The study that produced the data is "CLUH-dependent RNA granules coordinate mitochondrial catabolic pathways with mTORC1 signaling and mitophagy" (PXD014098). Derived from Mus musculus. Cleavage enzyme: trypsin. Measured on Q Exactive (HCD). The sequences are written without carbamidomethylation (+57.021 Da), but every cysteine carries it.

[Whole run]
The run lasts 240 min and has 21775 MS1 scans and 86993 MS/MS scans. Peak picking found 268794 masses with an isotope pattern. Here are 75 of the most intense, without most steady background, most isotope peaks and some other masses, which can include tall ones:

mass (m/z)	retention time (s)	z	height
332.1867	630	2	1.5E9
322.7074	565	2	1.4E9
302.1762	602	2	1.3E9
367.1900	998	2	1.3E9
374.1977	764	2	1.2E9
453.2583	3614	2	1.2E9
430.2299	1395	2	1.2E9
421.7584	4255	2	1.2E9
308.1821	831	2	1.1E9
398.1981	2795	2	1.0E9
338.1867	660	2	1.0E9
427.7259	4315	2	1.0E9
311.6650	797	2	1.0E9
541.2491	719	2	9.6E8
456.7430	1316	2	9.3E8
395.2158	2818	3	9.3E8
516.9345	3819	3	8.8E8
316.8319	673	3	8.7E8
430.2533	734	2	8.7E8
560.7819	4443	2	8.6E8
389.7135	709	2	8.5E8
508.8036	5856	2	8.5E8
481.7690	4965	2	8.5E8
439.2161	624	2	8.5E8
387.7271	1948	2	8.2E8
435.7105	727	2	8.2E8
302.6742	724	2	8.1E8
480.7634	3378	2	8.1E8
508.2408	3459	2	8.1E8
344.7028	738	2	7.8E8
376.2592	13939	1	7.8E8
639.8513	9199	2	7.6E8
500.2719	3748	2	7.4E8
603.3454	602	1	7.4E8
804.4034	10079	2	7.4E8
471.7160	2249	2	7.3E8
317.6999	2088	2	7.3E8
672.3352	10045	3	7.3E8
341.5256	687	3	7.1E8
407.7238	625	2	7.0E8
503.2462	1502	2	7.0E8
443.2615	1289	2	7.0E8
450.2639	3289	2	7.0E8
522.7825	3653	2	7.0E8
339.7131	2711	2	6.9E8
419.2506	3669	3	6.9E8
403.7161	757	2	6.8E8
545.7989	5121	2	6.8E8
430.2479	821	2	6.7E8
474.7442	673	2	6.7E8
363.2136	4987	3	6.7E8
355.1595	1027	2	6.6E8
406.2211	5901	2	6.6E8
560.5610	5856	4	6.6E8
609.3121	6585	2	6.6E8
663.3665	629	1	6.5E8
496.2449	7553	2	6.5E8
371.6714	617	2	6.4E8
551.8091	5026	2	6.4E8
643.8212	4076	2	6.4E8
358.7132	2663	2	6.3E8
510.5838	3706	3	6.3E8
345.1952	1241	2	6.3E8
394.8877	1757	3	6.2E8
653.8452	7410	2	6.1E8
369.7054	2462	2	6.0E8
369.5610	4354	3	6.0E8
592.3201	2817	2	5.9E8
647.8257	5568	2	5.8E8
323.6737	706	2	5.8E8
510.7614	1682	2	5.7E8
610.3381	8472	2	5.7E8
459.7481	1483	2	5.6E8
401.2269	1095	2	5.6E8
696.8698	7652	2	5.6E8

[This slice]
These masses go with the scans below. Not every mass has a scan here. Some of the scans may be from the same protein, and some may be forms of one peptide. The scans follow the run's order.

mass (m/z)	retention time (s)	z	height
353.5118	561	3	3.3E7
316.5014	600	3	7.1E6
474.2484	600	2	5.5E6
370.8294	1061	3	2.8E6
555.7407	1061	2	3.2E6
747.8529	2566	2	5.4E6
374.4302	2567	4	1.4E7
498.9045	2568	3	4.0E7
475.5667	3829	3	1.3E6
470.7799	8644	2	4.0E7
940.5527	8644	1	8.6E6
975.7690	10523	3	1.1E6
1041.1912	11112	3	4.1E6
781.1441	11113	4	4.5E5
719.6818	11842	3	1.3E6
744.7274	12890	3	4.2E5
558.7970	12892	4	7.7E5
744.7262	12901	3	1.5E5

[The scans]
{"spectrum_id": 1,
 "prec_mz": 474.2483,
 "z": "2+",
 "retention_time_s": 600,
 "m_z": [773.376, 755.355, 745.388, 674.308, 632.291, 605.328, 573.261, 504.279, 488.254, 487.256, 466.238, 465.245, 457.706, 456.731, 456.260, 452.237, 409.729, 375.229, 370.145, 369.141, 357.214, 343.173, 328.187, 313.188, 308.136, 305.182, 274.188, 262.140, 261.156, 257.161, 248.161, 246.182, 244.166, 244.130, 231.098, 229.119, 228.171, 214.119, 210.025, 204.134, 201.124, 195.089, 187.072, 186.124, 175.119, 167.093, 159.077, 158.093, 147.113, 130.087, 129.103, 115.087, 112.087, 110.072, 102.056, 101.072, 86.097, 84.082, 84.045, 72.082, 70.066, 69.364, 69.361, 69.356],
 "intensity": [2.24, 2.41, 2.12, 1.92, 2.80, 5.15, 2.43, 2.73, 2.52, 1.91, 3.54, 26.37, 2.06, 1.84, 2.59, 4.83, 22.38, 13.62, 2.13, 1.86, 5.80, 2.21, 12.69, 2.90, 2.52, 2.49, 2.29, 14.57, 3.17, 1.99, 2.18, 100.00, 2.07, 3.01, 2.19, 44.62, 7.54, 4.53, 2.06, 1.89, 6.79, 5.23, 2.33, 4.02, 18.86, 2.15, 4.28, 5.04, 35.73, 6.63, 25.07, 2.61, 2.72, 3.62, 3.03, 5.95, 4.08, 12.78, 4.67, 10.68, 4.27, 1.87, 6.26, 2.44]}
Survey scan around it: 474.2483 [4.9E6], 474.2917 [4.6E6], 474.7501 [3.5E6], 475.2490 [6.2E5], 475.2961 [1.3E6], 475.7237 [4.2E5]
Fragment annotation: y1 +R at 175.12 | y2 +V at 274.19 | y4 +ET at 504.28 | y5 +T at 605.33 | y7(2+) +GR at 409.73 | b2 +EG at 187.07 | b3 +R at 343.17 | b5 +TE at 573.26 | b6 +T at 674.31 | b7 +V at 773.38 | y1-17 at 158.09 | y2-17 at 257.16 | y4-17 at 487.26 | y4-17(2+) at 244.13 | a1 at 102.06 | a2 at 159.08 | a7 at 745.39 | p-18(2+) at 465.25 | imm V at 72.08 | imm E-18 at 84.05 | imm R-17 at 112.09
Call: EGRTETVR, confident, 99%

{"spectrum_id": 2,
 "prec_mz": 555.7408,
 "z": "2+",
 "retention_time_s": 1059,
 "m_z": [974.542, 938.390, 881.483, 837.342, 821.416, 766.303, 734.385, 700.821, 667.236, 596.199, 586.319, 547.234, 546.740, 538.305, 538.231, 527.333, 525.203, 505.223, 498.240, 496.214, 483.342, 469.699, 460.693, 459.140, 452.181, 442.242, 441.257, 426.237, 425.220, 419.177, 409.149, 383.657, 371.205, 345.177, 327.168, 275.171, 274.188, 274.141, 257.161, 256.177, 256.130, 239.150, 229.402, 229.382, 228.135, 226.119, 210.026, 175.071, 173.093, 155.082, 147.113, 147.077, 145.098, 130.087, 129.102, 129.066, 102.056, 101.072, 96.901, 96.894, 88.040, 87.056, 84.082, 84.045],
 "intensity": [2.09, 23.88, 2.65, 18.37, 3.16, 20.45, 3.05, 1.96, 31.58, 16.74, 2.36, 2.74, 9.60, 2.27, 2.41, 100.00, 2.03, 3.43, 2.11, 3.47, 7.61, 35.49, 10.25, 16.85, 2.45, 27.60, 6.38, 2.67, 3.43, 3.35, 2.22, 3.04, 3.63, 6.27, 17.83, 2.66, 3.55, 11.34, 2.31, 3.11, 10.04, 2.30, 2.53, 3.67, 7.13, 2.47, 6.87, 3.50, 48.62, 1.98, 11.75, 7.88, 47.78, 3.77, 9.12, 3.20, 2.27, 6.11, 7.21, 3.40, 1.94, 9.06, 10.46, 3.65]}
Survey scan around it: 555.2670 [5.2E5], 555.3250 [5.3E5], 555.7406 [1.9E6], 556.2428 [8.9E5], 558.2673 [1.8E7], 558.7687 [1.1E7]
Fragment annotation: y1 +K at 147.11 | y6 at 766.30 | y6(2+) at 383.66 | y7 +A at 837.34 | y7(2+) at 419.18 | b3 +SVS at 274.14 | b4 +A at 345.18 | y1-18 at 129.10 | y1-17 at 130.09 | b3-18 at 256.13 | b4-18 at 327.17 | p-18(2+) at 546.74 | p-17(2+) at 547.23 | imm E-18 at 84.05 | imm K-17 at 84.08 | imm N at 87.06 | imm E at 102.06
Call: SVSAESCENK, fairly confident, 90%

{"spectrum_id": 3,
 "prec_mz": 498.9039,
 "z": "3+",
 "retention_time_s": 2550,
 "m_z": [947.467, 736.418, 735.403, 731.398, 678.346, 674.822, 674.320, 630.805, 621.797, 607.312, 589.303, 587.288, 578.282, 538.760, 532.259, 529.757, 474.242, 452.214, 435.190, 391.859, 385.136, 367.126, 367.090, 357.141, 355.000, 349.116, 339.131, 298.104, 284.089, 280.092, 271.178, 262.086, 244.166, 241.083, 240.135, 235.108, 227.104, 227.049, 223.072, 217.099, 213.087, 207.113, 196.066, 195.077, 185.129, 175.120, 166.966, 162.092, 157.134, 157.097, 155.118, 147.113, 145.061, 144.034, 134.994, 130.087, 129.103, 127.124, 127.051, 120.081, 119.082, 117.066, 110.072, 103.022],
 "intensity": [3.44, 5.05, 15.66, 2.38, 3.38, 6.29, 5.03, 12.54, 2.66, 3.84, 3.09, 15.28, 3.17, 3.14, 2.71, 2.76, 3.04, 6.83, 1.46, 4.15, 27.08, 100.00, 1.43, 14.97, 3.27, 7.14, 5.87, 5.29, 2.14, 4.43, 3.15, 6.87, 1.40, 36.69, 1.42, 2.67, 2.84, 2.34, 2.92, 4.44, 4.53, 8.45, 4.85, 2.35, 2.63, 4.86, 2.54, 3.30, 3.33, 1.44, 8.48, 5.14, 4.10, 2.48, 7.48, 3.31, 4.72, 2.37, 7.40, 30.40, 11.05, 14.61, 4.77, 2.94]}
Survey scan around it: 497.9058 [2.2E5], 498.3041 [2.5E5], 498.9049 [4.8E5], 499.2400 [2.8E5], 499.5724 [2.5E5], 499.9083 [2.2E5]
Fragment annotation: y1 +K at 147.11 | y6 at 731.40 | y8 +TD at 947.47 | y8(2+) at 474.24 | y9(2+) +E at 538.76 | y10(2+) +P at 587.29 | y10(3+) at 391.86 | y11(2+) +S at 630.81 | y12(2+) +S at 674.32 | b2 +FS at 235.11 | y1-18 at 129.10 | y1-17 at 130.09 | y9-18(2+) at 529.76 | y10-18(2+) at 578.28 | y11-18(2+) at 621.80 | b2-18 at 217.10 | a2 at 207.11 | imm H at 110.07 | imm F at 120.08 | y12(2+)+i at 674.82
Call: FSSPETDSHRFGK, confident, 99%

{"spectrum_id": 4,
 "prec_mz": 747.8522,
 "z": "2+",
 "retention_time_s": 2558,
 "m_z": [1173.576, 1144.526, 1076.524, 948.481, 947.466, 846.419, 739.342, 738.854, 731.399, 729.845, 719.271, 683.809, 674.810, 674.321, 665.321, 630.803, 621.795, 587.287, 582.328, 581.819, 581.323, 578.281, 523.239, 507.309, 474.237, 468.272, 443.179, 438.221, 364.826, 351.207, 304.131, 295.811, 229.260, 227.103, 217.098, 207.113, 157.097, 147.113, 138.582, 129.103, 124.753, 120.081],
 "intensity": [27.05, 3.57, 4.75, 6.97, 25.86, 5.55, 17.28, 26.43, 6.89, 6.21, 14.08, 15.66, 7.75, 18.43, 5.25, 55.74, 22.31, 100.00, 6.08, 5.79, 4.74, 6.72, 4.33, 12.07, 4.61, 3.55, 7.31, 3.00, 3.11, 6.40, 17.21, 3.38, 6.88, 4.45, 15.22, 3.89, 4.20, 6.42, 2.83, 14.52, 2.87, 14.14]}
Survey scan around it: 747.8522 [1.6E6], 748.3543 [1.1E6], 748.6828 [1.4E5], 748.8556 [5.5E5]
The same neutral mass as scan 3, at another charge and at about the same time. Recurring here: that scan's y1, y6, y8, y8(2+), y10(2+), y11(2+) and y12(2+).
Fragment annotation: y1 +K at 147.11 | y3 +FG at 351.21 | y4 +R at 507.31 | y6 +SH at 731.40 | y7 +D at 846.42 | y8 +T at 947.47 | y8(2+) at 474.24 | y9 +E at 1076.52 | y10 +P at 1173.58 | y10(2+) at 587.29 | y11(2+) +S at 630.80 | y12(2+) +S at 674.32 | b12(2+) at 674.81 | y1-18 at 129.10 | y10-18(2+) at 578.28 | y11-18(2+) at 621.80 | y12-18(2+) at 665.32 | b2-18 at 217.10 | b3-18 at 304.13 | a2 at 207.11 | p-18(2+) at 738.85 | p-17(2+) at 739.34 | internal-PE at 227.10 | internal-PETD at 443.18 | imm F at 120.08
Call: FSSPETDSHRFGK, confident, 99%

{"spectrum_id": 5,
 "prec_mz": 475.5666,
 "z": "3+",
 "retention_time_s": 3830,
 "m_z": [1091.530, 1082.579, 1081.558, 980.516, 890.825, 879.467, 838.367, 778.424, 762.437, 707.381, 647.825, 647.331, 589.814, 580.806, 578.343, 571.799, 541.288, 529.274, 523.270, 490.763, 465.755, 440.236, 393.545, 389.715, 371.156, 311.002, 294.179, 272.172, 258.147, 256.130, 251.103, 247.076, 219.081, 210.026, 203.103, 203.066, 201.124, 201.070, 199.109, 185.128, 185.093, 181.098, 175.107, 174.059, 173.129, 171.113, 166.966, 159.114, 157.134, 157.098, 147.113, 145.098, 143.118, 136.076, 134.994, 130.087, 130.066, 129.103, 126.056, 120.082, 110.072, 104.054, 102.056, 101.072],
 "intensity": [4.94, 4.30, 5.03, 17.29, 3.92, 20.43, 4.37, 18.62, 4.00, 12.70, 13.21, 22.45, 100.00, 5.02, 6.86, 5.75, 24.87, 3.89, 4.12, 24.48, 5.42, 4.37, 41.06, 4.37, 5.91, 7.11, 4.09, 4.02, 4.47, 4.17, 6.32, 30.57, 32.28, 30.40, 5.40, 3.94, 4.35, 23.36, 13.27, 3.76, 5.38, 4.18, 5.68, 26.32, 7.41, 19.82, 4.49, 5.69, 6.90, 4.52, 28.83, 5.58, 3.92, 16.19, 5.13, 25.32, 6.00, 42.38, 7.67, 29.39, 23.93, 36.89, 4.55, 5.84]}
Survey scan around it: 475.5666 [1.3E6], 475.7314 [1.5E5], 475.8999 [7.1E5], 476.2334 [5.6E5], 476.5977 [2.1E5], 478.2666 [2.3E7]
Fragment annotation: y1 +K at 147.11 | y2 +F at 294.18 | y4 +QR at 578.34 | y5 +E at 707.38 | y6 +A at 778.42 | y6(2+) at 389.72 | y7 +T at 879.47 | y7(2+) at 440.24 | y8 +T at 980.52 | y8(2+) at 490.76 | y9 +T at 1081.56 | y9(2+) at 541.29 | y10(2+) +P at 589.81 | y10(3+) at 393.55 | y11(2+) +D at 647.33 | b2 +MD at 247.08 | y1-18 at 129.10 | y1-17 at 130.09 | y10-18(2+) at 580.81 | a2 at 219.08 | internal-PT-28 at 171.11 | internal-TT-28 at 175.11 | internal-PT-18 at 181.10 | internal-TT-18 at 185.09 | internal-PT at 199.11 | internal-TT at 203.10 | imm Q at 101.07 | imm E at 102.06 | imm M at 104.05 | imm F at 120.08
Call: MDPTTTAEQRFK, confident, 99%

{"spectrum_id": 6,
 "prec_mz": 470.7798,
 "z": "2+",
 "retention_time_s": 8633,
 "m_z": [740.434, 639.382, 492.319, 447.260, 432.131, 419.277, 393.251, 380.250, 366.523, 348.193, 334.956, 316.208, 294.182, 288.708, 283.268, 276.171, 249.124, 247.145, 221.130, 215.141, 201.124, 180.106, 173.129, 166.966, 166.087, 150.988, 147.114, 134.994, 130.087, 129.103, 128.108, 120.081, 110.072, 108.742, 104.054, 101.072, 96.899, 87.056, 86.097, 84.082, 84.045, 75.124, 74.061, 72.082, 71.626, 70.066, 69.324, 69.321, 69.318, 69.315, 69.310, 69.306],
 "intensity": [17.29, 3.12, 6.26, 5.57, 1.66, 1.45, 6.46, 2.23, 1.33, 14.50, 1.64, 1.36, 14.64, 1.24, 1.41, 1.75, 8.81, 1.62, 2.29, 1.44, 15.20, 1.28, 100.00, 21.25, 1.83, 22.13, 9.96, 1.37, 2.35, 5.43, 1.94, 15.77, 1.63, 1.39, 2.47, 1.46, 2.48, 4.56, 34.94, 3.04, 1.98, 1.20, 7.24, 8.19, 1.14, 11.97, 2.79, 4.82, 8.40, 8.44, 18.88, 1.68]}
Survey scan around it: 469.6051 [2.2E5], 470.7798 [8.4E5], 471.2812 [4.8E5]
Fragment annotation: y1 +K at 147.11 | y2 +F at 294.18 | y3 +V at 393.25 | y4 +V at 492.32 | y5 +F at 639.38 | y6 +T at 740.43 | b2 +SI at 201.12 | y1-18 at 129.10 | y1-17 at 130.09 | y2-18 at 276.17 | a2 at 173.13 | internal-IT at 215.14 | internal-TF-28 at 221.13 | internal-FV at 247.15 | internal-TF at 249.12 | internal-TFV at 348.19 | internal-TFVV at 447.26 | imm V at 72.08 | imm T at 74.06 | imm K-17 at 84.08 | imm L/I at 86.10 | imm F at 120.08
Call: SITFVVFK, confident, 99%

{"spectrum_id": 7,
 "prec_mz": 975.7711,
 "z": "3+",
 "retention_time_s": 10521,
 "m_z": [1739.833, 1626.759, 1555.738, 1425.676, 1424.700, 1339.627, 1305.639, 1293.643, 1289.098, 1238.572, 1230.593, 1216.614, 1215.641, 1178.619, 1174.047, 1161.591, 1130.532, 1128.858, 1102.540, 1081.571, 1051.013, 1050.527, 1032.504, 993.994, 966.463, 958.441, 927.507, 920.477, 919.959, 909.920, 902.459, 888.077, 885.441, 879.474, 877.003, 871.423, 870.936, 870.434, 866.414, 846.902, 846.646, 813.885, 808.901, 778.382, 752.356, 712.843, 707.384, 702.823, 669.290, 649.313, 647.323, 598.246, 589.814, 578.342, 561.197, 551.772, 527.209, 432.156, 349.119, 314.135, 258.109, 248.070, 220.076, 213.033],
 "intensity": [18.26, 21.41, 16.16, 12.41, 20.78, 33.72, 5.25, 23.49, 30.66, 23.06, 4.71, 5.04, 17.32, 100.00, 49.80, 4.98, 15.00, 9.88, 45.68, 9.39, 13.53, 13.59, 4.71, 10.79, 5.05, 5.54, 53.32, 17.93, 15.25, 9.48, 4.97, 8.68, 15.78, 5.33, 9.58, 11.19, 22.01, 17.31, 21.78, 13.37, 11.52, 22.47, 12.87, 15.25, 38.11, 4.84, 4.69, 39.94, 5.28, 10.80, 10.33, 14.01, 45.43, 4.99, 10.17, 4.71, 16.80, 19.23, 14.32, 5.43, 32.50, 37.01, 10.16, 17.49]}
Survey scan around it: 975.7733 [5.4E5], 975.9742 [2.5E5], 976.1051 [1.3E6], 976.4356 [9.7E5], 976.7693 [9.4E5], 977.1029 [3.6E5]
Relative to scan 5, this peptide measures about 1500.61 Da heavier. The peaks in common include that scan's y4, y5, y7, y9, y10(2+) and y11(2+).
Fragment annotation: y4 at 578.34 | y5 +E at 707.38 | y7 +TA at 879.47 | y9 +TT at 1081.57 | y10 +P at 1178.62 | y10(2+) at 589.81 | y11 +D at 1293.64 | y11(2+) at 647.32 | y12 +M at 1424.70 | y12(2+) at 712.84 | y13 +M at 1555.74 | y14 +A at 1626.76 | y14(2+) at 813.89 | y15 +L at 1739.83 | y15(2+) at 870.43 | y16(2+) +V at 919.96 | y18(2+) +NF at 1050.53 | y19(2+) +C at 1130.53 | y20(2+) +S at 1174.05 | y21(2+) +E at 1238.57 | y22(2+) +T at 1289.10 | y23(2+) +T at 1339.63 | b2 +SC at 248.07 | b3 +T at 349.12 | y10-17 at 1161.59 | b4-18 at 432.16 | b5-18 at 561.20 | a2 at 220.08 | internal-EQ at 258.11 | internal-DPT at 314.14 | y15(2+)+i at 870.94
Call: SCTTESCNFVLAMMDPTTTAEQRFK, confident, 99%

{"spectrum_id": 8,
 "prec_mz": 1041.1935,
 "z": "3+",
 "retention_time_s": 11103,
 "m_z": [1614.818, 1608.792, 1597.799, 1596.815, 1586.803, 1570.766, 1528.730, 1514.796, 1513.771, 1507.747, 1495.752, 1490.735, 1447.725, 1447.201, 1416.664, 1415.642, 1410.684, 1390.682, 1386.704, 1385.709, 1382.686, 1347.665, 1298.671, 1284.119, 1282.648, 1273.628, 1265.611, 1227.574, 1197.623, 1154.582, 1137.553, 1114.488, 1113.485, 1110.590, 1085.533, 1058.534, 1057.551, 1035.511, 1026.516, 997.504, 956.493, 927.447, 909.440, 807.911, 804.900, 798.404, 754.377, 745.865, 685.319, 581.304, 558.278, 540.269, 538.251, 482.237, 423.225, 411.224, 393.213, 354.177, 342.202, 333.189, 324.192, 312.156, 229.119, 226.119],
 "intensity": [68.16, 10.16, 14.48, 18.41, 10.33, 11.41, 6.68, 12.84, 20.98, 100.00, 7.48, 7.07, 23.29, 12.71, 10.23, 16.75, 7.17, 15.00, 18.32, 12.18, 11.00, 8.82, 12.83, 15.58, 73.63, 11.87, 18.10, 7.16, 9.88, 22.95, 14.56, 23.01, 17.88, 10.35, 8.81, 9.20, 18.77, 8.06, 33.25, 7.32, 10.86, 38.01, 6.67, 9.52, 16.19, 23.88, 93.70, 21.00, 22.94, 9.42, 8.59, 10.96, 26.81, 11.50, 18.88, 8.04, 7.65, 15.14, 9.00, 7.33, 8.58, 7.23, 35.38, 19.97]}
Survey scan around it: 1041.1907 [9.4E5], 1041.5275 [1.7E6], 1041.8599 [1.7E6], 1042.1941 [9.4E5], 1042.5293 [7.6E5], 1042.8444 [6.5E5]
Fragment annotation: y3 +FEK at 423.23 | y4 +D at 538.25 | y5 +F at 685.32 | y6 +L at 798.40 | y7 +E at 927.45 | y8 +V at 1026.52 | y9 +Q at 1154.58 | y11 +QQ at 1410.68 | y12 +P at 1507.75 | y12(2+) at 754.38 | y13 +T at 1608.79 | y13(2+) at 804.90 | y23(2+) at 1390.68 | b2 +EV at 229.12 | b3 +L at 342.20 | b5 +SE at 558.28 | b8 +PWR at 997.50 | b9 +L at 1110.59 | b10 +S at 1197.62 | b11 +T at 1298.67 | b12 +S at 1385.71 | b13 +Q at 1513.77 | b14 +T at 1614.82 | b14(2+) at 807.91 | y7-18 at 909.44 | y9-17 at 1137.55 | y10-17 at 1265.61 | y12-17(2+) at 745.87 | y21-18(2+) at 1273.63 | b3-18 at 324.19 | b4-18 at 411.22 | b5-18 at 540.27 | b13-18 at 1495.75 | b14-18 at 1596.82 | b14-17 at 1597.80 | p-17(3+) at 1035.51 | internal-PQ at 226.12 | internal-PQQ at 354.18 | internal-PQQQ at 482.24 | internal-PQQQV at 581.30 | b12+i at 1386.70
Call: EVLSEPWRLSTSQTPQQQVELFDFEK, confident, 99%

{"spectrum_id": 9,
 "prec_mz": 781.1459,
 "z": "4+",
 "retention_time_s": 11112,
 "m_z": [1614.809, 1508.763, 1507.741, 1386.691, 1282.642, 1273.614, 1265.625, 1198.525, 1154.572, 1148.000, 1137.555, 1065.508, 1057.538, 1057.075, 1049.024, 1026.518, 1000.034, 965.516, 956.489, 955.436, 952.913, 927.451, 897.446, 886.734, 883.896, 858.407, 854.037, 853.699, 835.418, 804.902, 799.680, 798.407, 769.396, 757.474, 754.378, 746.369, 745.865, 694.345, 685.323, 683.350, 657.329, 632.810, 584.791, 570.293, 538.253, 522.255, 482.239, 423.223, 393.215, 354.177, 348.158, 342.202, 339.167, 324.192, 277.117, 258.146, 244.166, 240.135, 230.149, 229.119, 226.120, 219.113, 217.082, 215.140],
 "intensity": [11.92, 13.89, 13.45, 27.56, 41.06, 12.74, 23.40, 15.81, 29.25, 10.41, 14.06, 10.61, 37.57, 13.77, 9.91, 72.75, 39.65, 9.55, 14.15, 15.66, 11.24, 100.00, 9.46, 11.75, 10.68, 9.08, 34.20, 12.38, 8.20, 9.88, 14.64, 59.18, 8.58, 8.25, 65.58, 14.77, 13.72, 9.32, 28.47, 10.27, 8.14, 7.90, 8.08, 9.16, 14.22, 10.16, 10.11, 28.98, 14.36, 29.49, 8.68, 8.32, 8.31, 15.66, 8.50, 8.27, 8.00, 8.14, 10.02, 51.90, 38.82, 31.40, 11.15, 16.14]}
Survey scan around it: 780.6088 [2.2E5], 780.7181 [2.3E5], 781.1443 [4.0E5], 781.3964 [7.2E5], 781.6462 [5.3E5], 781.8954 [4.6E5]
Same neutral mass as scan 8, at another charge and at about the same time. The peaks in common include scan 8's y5, y6, y7, y8, y9, y12, y12(2+) and y13(2+).
Fragment annotation: y3 +FEK at 423.22 | y4 +D at 538.25 | y5 +F at 685.32 | y6 +L at 798.41 | y7 +E at 927.45 | y8 +V at 1026.52 | y9 +Q at 1154.57 | y10 +Q at 1282.64 | y12 +PQ at 1507.74 | y12(2+) at 754.38 | y13(2+) +T at 804.90 | b2 +EV at 229.12 | b3 +L at 342.20 | b14 at 1614.81 | y2-18 at 258.15 | y9-17 at 1137.56 | y10-17 at 1265.63 | y10-18(2+) at 632.81 | y12-17(2+) at 745.87 | b3-18 at 324.19 | internal-SE at 217.08 | internal-PQ at 226.12 | internal-FE at 277.12 | internal-PQQ at 354.18 | internal-PQQQ at 482.24 | y12-17(2+)+i at 746.37
Call: EVLSEPWRLSTSQTPQQQVELFDFEK, fairly confident, 90%

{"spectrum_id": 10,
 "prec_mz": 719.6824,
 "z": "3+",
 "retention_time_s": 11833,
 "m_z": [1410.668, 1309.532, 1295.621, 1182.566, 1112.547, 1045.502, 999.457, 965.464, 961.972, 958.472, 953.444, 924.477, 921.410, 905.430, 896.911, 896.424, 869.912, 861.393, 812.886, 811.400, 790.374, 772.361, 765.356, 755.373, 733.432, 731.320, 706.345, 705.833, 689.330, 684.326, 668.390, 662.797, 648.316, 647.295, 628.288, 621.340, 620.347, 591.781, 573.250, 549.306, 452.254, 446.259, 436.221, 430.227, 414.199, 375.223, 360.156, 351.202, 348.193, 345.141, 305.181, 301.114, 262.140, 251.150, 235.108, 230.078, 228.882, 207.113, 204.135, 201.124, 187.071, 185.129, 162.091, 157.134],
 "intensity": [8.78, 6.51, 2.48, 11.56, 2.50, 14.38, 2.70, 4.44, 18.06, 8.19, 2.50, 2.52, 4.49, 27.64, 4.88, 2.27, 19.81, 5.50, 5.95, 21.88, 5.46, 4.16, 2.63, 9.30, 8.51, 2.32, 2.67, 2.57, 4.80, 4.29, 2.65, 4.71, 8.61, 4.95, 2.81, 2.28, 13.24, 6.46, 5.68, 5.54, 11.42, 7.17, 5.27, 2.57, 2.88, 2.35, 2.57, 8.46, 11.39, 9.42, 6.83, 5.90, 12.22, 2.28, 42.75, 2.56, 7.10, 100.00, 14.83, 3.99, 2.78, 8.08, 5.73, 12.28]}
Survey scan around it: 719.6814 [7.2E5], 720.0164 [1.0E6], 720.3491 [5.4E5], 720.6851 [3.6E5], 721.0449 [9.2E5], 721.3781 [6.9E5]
Fragment annotation: y2 +GK at 204.14 | y3 +F at 351.20 | y4 +T at 452.25 | y7 +PFD at 811.40 | y8 +F at 958.47 | y9 +S at 1045.50 | y10 +H at 1182.57 | y10(2+) at 591.78 | y11(2+) +L at 648.32 | y12 +D at 1410.67 | y12(2+) at 705.83 | y13(2+) +V at 755.37 | y14(2+) +D at 812.89 | y15(2+) +N at 869.91 | y16(2+) +A at 905.43 | y17(2+) +L at 961.97 | b2 +SF at 235.11 | b3 +L at 348.19 | b10 at 1112.55 | y15-17(2+) at 861.39 | y16-18(2+) at 896.42 | y16-17(2+) at 896.91 | y17-17(2+) at 953.44 | a2 at 207.11 | internal-LA-28 at 157.13 | internal-LA at 185.13 | internal-ND at 230.08 | internal-LH at 251.15 | internal-AND at 301.11 | internal-PFD at 360.16 | internal-LAND at 414.20
Call: SFLANDVDLHSFPFDTFGK, confident, 99%

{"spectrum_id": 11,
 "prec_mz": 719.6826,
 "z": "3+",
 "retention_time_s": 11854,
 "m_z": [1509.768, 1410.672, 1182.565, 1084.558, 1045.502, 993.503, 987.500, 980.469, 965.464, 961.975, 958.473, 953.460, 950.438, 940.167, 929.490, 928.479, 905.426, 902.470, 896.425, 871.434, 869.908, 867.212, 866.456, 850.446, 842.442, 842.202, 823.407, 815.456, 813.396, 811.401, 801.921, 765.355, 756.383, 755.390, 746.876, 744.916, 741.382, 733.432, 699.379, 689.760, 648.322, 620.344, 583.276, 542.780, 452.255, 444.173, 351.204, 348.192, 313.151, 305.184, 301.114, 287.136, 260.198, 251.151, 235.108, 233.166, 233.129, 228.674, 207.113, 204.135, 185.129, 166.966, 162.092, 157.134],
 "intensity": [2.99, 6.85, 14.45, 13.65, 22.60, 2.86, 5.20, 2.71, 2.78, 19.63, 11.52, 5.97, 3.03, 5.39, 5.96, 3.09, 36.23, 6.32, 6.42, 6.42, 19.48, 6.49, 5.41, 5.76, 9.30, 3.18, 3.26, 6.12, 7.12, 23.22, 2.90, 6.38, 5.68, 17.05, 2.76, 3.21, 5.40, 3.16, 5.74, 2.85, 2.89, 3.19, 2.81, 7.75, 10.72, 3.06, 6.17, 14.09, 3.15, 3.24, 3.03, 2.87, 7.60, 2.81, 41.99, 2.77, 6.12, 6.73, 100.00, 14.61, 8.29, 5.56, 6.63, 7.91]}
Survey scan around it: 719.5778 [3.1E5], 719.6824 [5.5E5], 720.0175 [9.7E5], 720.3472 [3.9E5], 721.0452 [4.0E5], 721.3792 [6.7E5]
Same precursor as scan 10 and at about the same time. Shared peaks include that scan's y8, y9, y10, y11(2+), y12, y15(2+), y16(2+) and y17(2+).
Fragment annotation: y2 +GK at 204.14 | y3 +F at 351.20 | y4 +T at 452.26 | y7 +PFD at 811.40 | y8 +F at 958.47 | y9 +S at 1045.50 | y10 +H at 1182.57 | y11(2+) +L at 648.32 | y12 +D at 1410.67 | y15(2+) +NDV at 869.91 | y16(2+) +A at 905.43 | y17(2+) +L at 961.98 | b2 +SF at 235.11 | b3 +L at 348.19 | y10-17(2+) at 583.28 | y16-18(2+) at 896.43 | y17-17(2+) at 953.46 | a2 at 207.11 | internal-LA-28 at 157.13 | internal-LA at 185.13 | internal-LH at 251.15 | internal-AND at 301.11 | internal-NDVD at 444.17
Call: SFLANDVDLHSFPFDTFGK, confident, 99%

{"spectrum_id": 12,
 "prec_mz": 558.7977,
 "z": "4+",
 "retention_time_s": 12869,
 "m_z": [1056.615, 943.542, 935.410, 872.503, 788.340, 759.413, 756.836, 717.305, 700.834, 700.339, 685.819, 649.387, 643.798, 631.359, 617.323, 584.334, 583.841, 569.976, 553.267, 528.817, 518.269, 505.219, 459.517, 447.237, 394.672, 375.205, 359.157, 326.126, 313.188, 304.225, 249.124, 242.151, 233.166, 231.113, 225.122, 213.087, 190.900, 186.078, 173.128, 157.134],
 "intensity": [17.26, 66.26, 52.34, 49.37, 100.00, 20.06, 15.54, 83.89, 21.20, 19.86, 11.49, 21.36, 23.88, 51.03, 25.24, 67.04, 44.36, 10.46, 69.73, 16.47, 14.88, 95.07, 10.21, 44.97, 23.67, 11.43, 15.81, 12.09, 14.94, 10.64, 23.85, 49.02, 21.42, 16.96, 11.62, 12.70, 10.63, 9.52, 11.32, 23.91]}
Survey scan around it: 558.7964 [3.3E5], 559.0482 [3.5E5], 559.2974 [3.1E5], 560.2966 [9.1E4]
Fragment annotation: y3 +HYK at 447.24 | y4 +A at 518.27 | y5 +L at 631.36 | y6 +Q at 759.41 | y7 +L at 872.50 | y8 +A at 943.54 | y9 +L at 1056.62 | y9(2+) at 528.82 | y11(2+) +IQ at 649.39 | b4 at 505.22 | b6 +PD at 717.31 | b6(2+) at 359.16 | b7 +A at 788.34 | b7(2+) at 394.67 | b8 +F at 935.41 | y10-17(2+) at 584.33 | internal-PD at 213.09 | internal-IQ at 242.15 | internal-QLA at 313.19
Call: CRTSPDAFIQLALQLAHYK, confident, 99%

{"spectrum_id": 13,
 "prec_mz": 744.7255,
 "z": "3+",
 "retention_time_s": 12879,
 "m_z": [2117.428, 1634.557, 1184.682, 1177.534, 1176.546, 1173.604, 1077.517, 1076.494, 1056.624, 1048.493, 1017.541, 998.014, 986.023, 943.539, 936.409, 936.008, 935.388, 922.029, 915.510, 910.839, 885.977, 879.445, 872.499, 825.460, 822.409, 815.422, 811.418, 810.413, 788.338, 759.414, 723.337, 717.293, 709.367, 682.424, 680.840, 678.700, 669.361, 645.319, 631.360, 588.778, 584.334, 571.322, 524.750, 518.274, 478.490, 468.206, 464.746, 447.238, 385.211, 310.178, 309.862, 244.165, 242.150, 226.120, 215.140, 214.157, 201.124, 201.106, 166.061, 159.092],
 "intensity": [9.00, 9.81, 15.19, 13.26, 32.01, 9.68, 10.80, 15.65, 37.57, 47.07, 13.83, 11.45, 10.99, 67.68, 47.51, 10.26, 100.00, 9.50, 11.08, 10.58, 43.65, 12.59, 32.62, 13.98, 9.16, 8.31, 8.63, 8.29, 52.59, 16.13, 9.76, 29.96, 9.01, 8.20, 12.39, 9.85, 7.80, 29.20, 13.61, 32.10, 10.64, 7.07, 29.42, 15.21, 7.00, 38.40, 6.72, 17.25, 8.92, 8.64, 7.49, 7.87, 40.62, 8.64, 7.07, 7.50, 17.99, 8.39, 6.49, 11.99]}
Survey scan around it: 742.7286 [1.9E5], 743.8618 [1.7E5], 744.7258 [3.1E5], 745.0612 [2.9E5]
Same neutral mass as scan 12, in a different charge state and at about the same time. Shared peaks include that scan's b7, y3, y4, y5, y6, y7, y8 and y9.
Fragment annotation: y2 +YK at 310.18 | y3 +H at 447.24 | y4 +A at 518.27 | y5 +L at 631.36 | y6 +Q at 759.41 | y7 +L at 872.50 | y8 +A at 943.54 | y9 +L at 1056.62 | y10 +Q at 1184.68 | b6 at 717.29 | b7 +A at 788.34 | b8(2+) +F at 468.21 | b9 +I at 1048.49 | b9(2+) at 524.75 | b10 +Q at 1176.55 | b10(2+) at 588.78 | b11(2+) +L at 645.32 | b12(2+) +A at 680.84 | y10-17(2+) at 584.33 | internal-IQ-28 at 214.16 | internal-IQ at 242.15
Call: CRTSPDAFIQLALQLAHYK, confident, 99%

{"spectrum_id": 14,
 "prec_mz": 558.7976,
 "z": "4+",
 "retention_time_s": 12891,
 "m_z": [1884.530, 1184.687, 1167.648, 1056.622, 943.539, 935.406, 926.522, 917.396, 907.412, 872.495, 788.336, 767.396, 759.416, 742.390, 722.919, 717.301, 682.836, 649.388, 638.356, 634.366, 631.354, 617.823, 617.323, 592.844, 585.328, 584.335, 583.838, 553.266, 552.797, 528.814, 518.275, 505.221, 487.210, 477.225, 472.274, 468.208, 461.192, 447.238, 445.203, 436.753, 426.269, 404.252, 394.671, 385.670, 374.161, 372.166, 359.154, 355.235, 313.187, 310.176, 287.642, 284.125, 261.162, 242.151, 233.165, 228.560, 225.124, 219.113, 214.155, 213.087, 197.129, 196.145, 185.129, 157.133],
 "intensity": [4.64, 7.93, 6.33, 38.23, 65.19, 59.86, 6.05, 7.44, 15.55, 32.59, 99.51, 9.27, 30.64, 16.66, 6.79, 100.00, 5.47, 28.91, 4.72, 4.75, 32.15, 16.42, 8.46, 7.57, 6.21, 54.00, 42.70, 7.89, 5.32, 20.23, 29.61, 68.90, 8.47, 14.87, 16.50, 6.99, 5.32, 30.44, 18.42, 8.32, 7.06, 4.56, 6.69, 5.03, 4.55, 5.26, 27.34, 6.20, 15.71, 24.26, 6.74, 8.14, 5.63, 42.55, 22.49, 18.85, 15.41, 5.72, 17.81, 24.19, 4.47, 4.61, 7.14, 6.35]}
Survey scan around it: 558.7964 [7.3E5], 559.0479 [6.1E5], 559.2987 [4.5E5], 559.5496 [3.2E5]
Same precursor as scan 12 and at about the same time. Shared peaks include scan 12's y4, y5, y6, y7, y8, y9, y9(2+) and y11(2+).
Fragment annotation: y2 +YK at 310.18 | y3 +H at 447.24 | y4 +A at 518.28 | y5 +L at 631.35 | y6 +Q at 759.42 | y7 +L at 872.50 | y7(2+) at 436.75 | y8 +A at 943.54 | y8(2+) at 472.27 | y9 +L at 1056.62 | y9(2+) at 528.81 | y10 +Q at 1184.69 | y10(2+) at 592.84 | y11(2+) +I at 649.39 | y12(2+) +F at 722.92 | b4 at 505.22 | b6 +PD at 717.30 | b6(2+) at 359.15 | b7 +A at 788.34 | b7(2+) at 394.67 | b8 +F at 935.41 | b8(2+) at 468.21 | y6-17 at 742.39 | y8-17 at 926.52 | y10-17 at 1167.65 | y10-17(2+) at 584.34 | b4-18 at 487.21 | b7-18(2+) at 385.67 | b8-18 at 917.40 | a4 at 477.23 | a8 at 907.41 | internal-LA-28 at 157.13 | internal-LA at 185.13 | internal-PD at 213.09 | internal-IQ-28 at 214.16 | internal-AF at 219.11 | internal-FI-28 at 233.17 | internal-IQ at 242.15 | internal-FI at 261.16 | internal-PDA at 284.13 | internal-QLA at 313.19 | internal-IQL at 355.24 | internal-AHY at 372.17 | internal-IQLA at 426.27
Call: CRTSPDAFIQLALQLAHYK, confident, 99%

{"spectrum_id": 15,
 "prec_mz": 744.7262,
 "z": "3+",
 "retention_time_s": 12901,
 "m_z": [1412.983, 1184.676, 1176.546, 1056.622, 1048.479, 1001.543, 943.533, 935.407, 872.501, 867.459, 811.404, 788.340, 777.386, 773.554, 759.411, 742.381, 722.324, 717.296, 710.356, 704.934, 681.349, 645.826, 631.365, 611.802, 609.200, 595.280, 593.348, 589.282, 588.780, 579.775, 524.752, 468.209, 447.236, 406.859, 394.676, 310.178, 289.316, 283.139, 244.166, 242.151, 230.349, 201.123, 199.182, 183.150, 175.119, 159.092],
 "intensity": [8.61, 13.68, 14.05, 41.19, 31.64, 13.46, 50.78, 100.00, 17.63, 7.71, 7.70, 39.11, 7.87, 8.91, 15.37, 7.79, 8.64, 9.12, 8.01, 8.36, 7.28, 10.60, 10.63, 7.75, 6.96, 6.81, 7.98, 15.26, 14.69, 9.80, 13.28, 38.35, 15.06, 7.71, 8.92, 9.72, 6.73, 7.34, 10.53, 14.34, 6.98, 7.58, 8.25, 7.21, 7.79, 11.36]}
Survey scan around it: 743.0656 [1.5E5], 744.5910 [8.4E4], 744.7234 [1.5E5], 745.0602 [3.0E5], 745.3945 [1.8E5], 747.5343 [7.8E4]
Same precursor as scan 13 and at about the same time. Recurring here: scan 13's y2, y3, y5, y6, y7, y8, y9 and y10.
Fragment annotation: y2 +YK at 310.18 | y3 +H at 447.24 | y5 +LA at 631.37 | y6 +Q at 759.41 | y7 +L at 872.50 | y8 +A at 943.53 | y9 +L at 1056.62 | y10 +Q at 1184.68 | b6 at 717.30 | b7 +A at 788.34 | b7(2+) at 394.68 | b8 +F at 935.41 | b8(2+) at 468.21 | b9 +I at 1048.48 | b9(2+) at 524.75 | b10 +Q at 1176.55 | b10(2+) at 588.78 | y6-17 at 742.38 | b10-18(2+) at 579.78 | internal-IQ at 242.15 | b10(2+)+i at 589.28
Call: CRTSPDAFIQLALQLAHYK, confident, 99%

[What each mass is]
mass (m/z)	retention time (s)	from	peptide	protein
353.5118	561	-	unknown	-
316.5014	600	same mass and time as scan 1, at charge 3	EGRTETVR	Cpt1a (or a close relative)
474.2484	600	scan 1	EGRTETVR	Cpt1a (or a close relative)
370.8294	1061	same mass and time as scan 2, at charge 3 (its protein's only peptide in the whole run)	SVSAESCENK	Klrd1 (rests on one peptide)
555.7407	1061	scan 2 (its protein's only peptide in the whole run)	SVSAESCENK	Klrd1 (rests on one peptide)
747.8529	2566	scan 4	FSSPETDSHRFGK	Cpt1a
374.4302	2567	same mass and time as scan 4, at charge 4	FSSPETDSHRFGK	Cpt1a
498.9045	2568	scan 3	FSSPETDSHRFGK	Cpt1a
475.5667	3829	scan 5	MDPTTTAEQRFK	Cpt1a
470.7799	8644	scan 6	SITFVVFK	Cpt1a
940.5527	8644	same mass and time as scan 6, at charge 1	SITFVVFK	Cpt1a
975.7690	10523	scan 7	SCTTESCNFVLAMMDPTTTAEQRFK	Cpt1a
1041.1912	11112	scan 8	EVLSEPWRLSTSQTPQQQVELFDFEK	Cpt1a
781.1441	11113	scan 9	EVLSEPWRLSTSQTPQQQVELFDFEK	Cpt1a
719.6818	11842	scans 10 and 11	SFLANDVDLHSFPFDTFGK	Cpt1a
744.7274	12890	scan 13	CRTSPDAFIQLALQLAHYK	Cpt1a
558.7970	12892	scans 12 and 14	CRTSPDAFIQLALQLAHYK	Cpt1a
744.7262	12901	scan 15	CRTSPDAFIQLALQLAHYK	Cpt1a

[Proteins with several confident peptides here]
- Scans 1, 3, 4, 5, 6, 7, 8, 9, 10, 11, 12, 13, 14 and 15: 8 peptides of Carnitine O-palmitoyltransferase 1, liver isoform (Cpt1a, P97742). These scans cover residues 456-463, 538-556, 562-580, 599-631, 676-701 and 740-752 of its 773 residues. 1 of the peptides could also come from a close relative.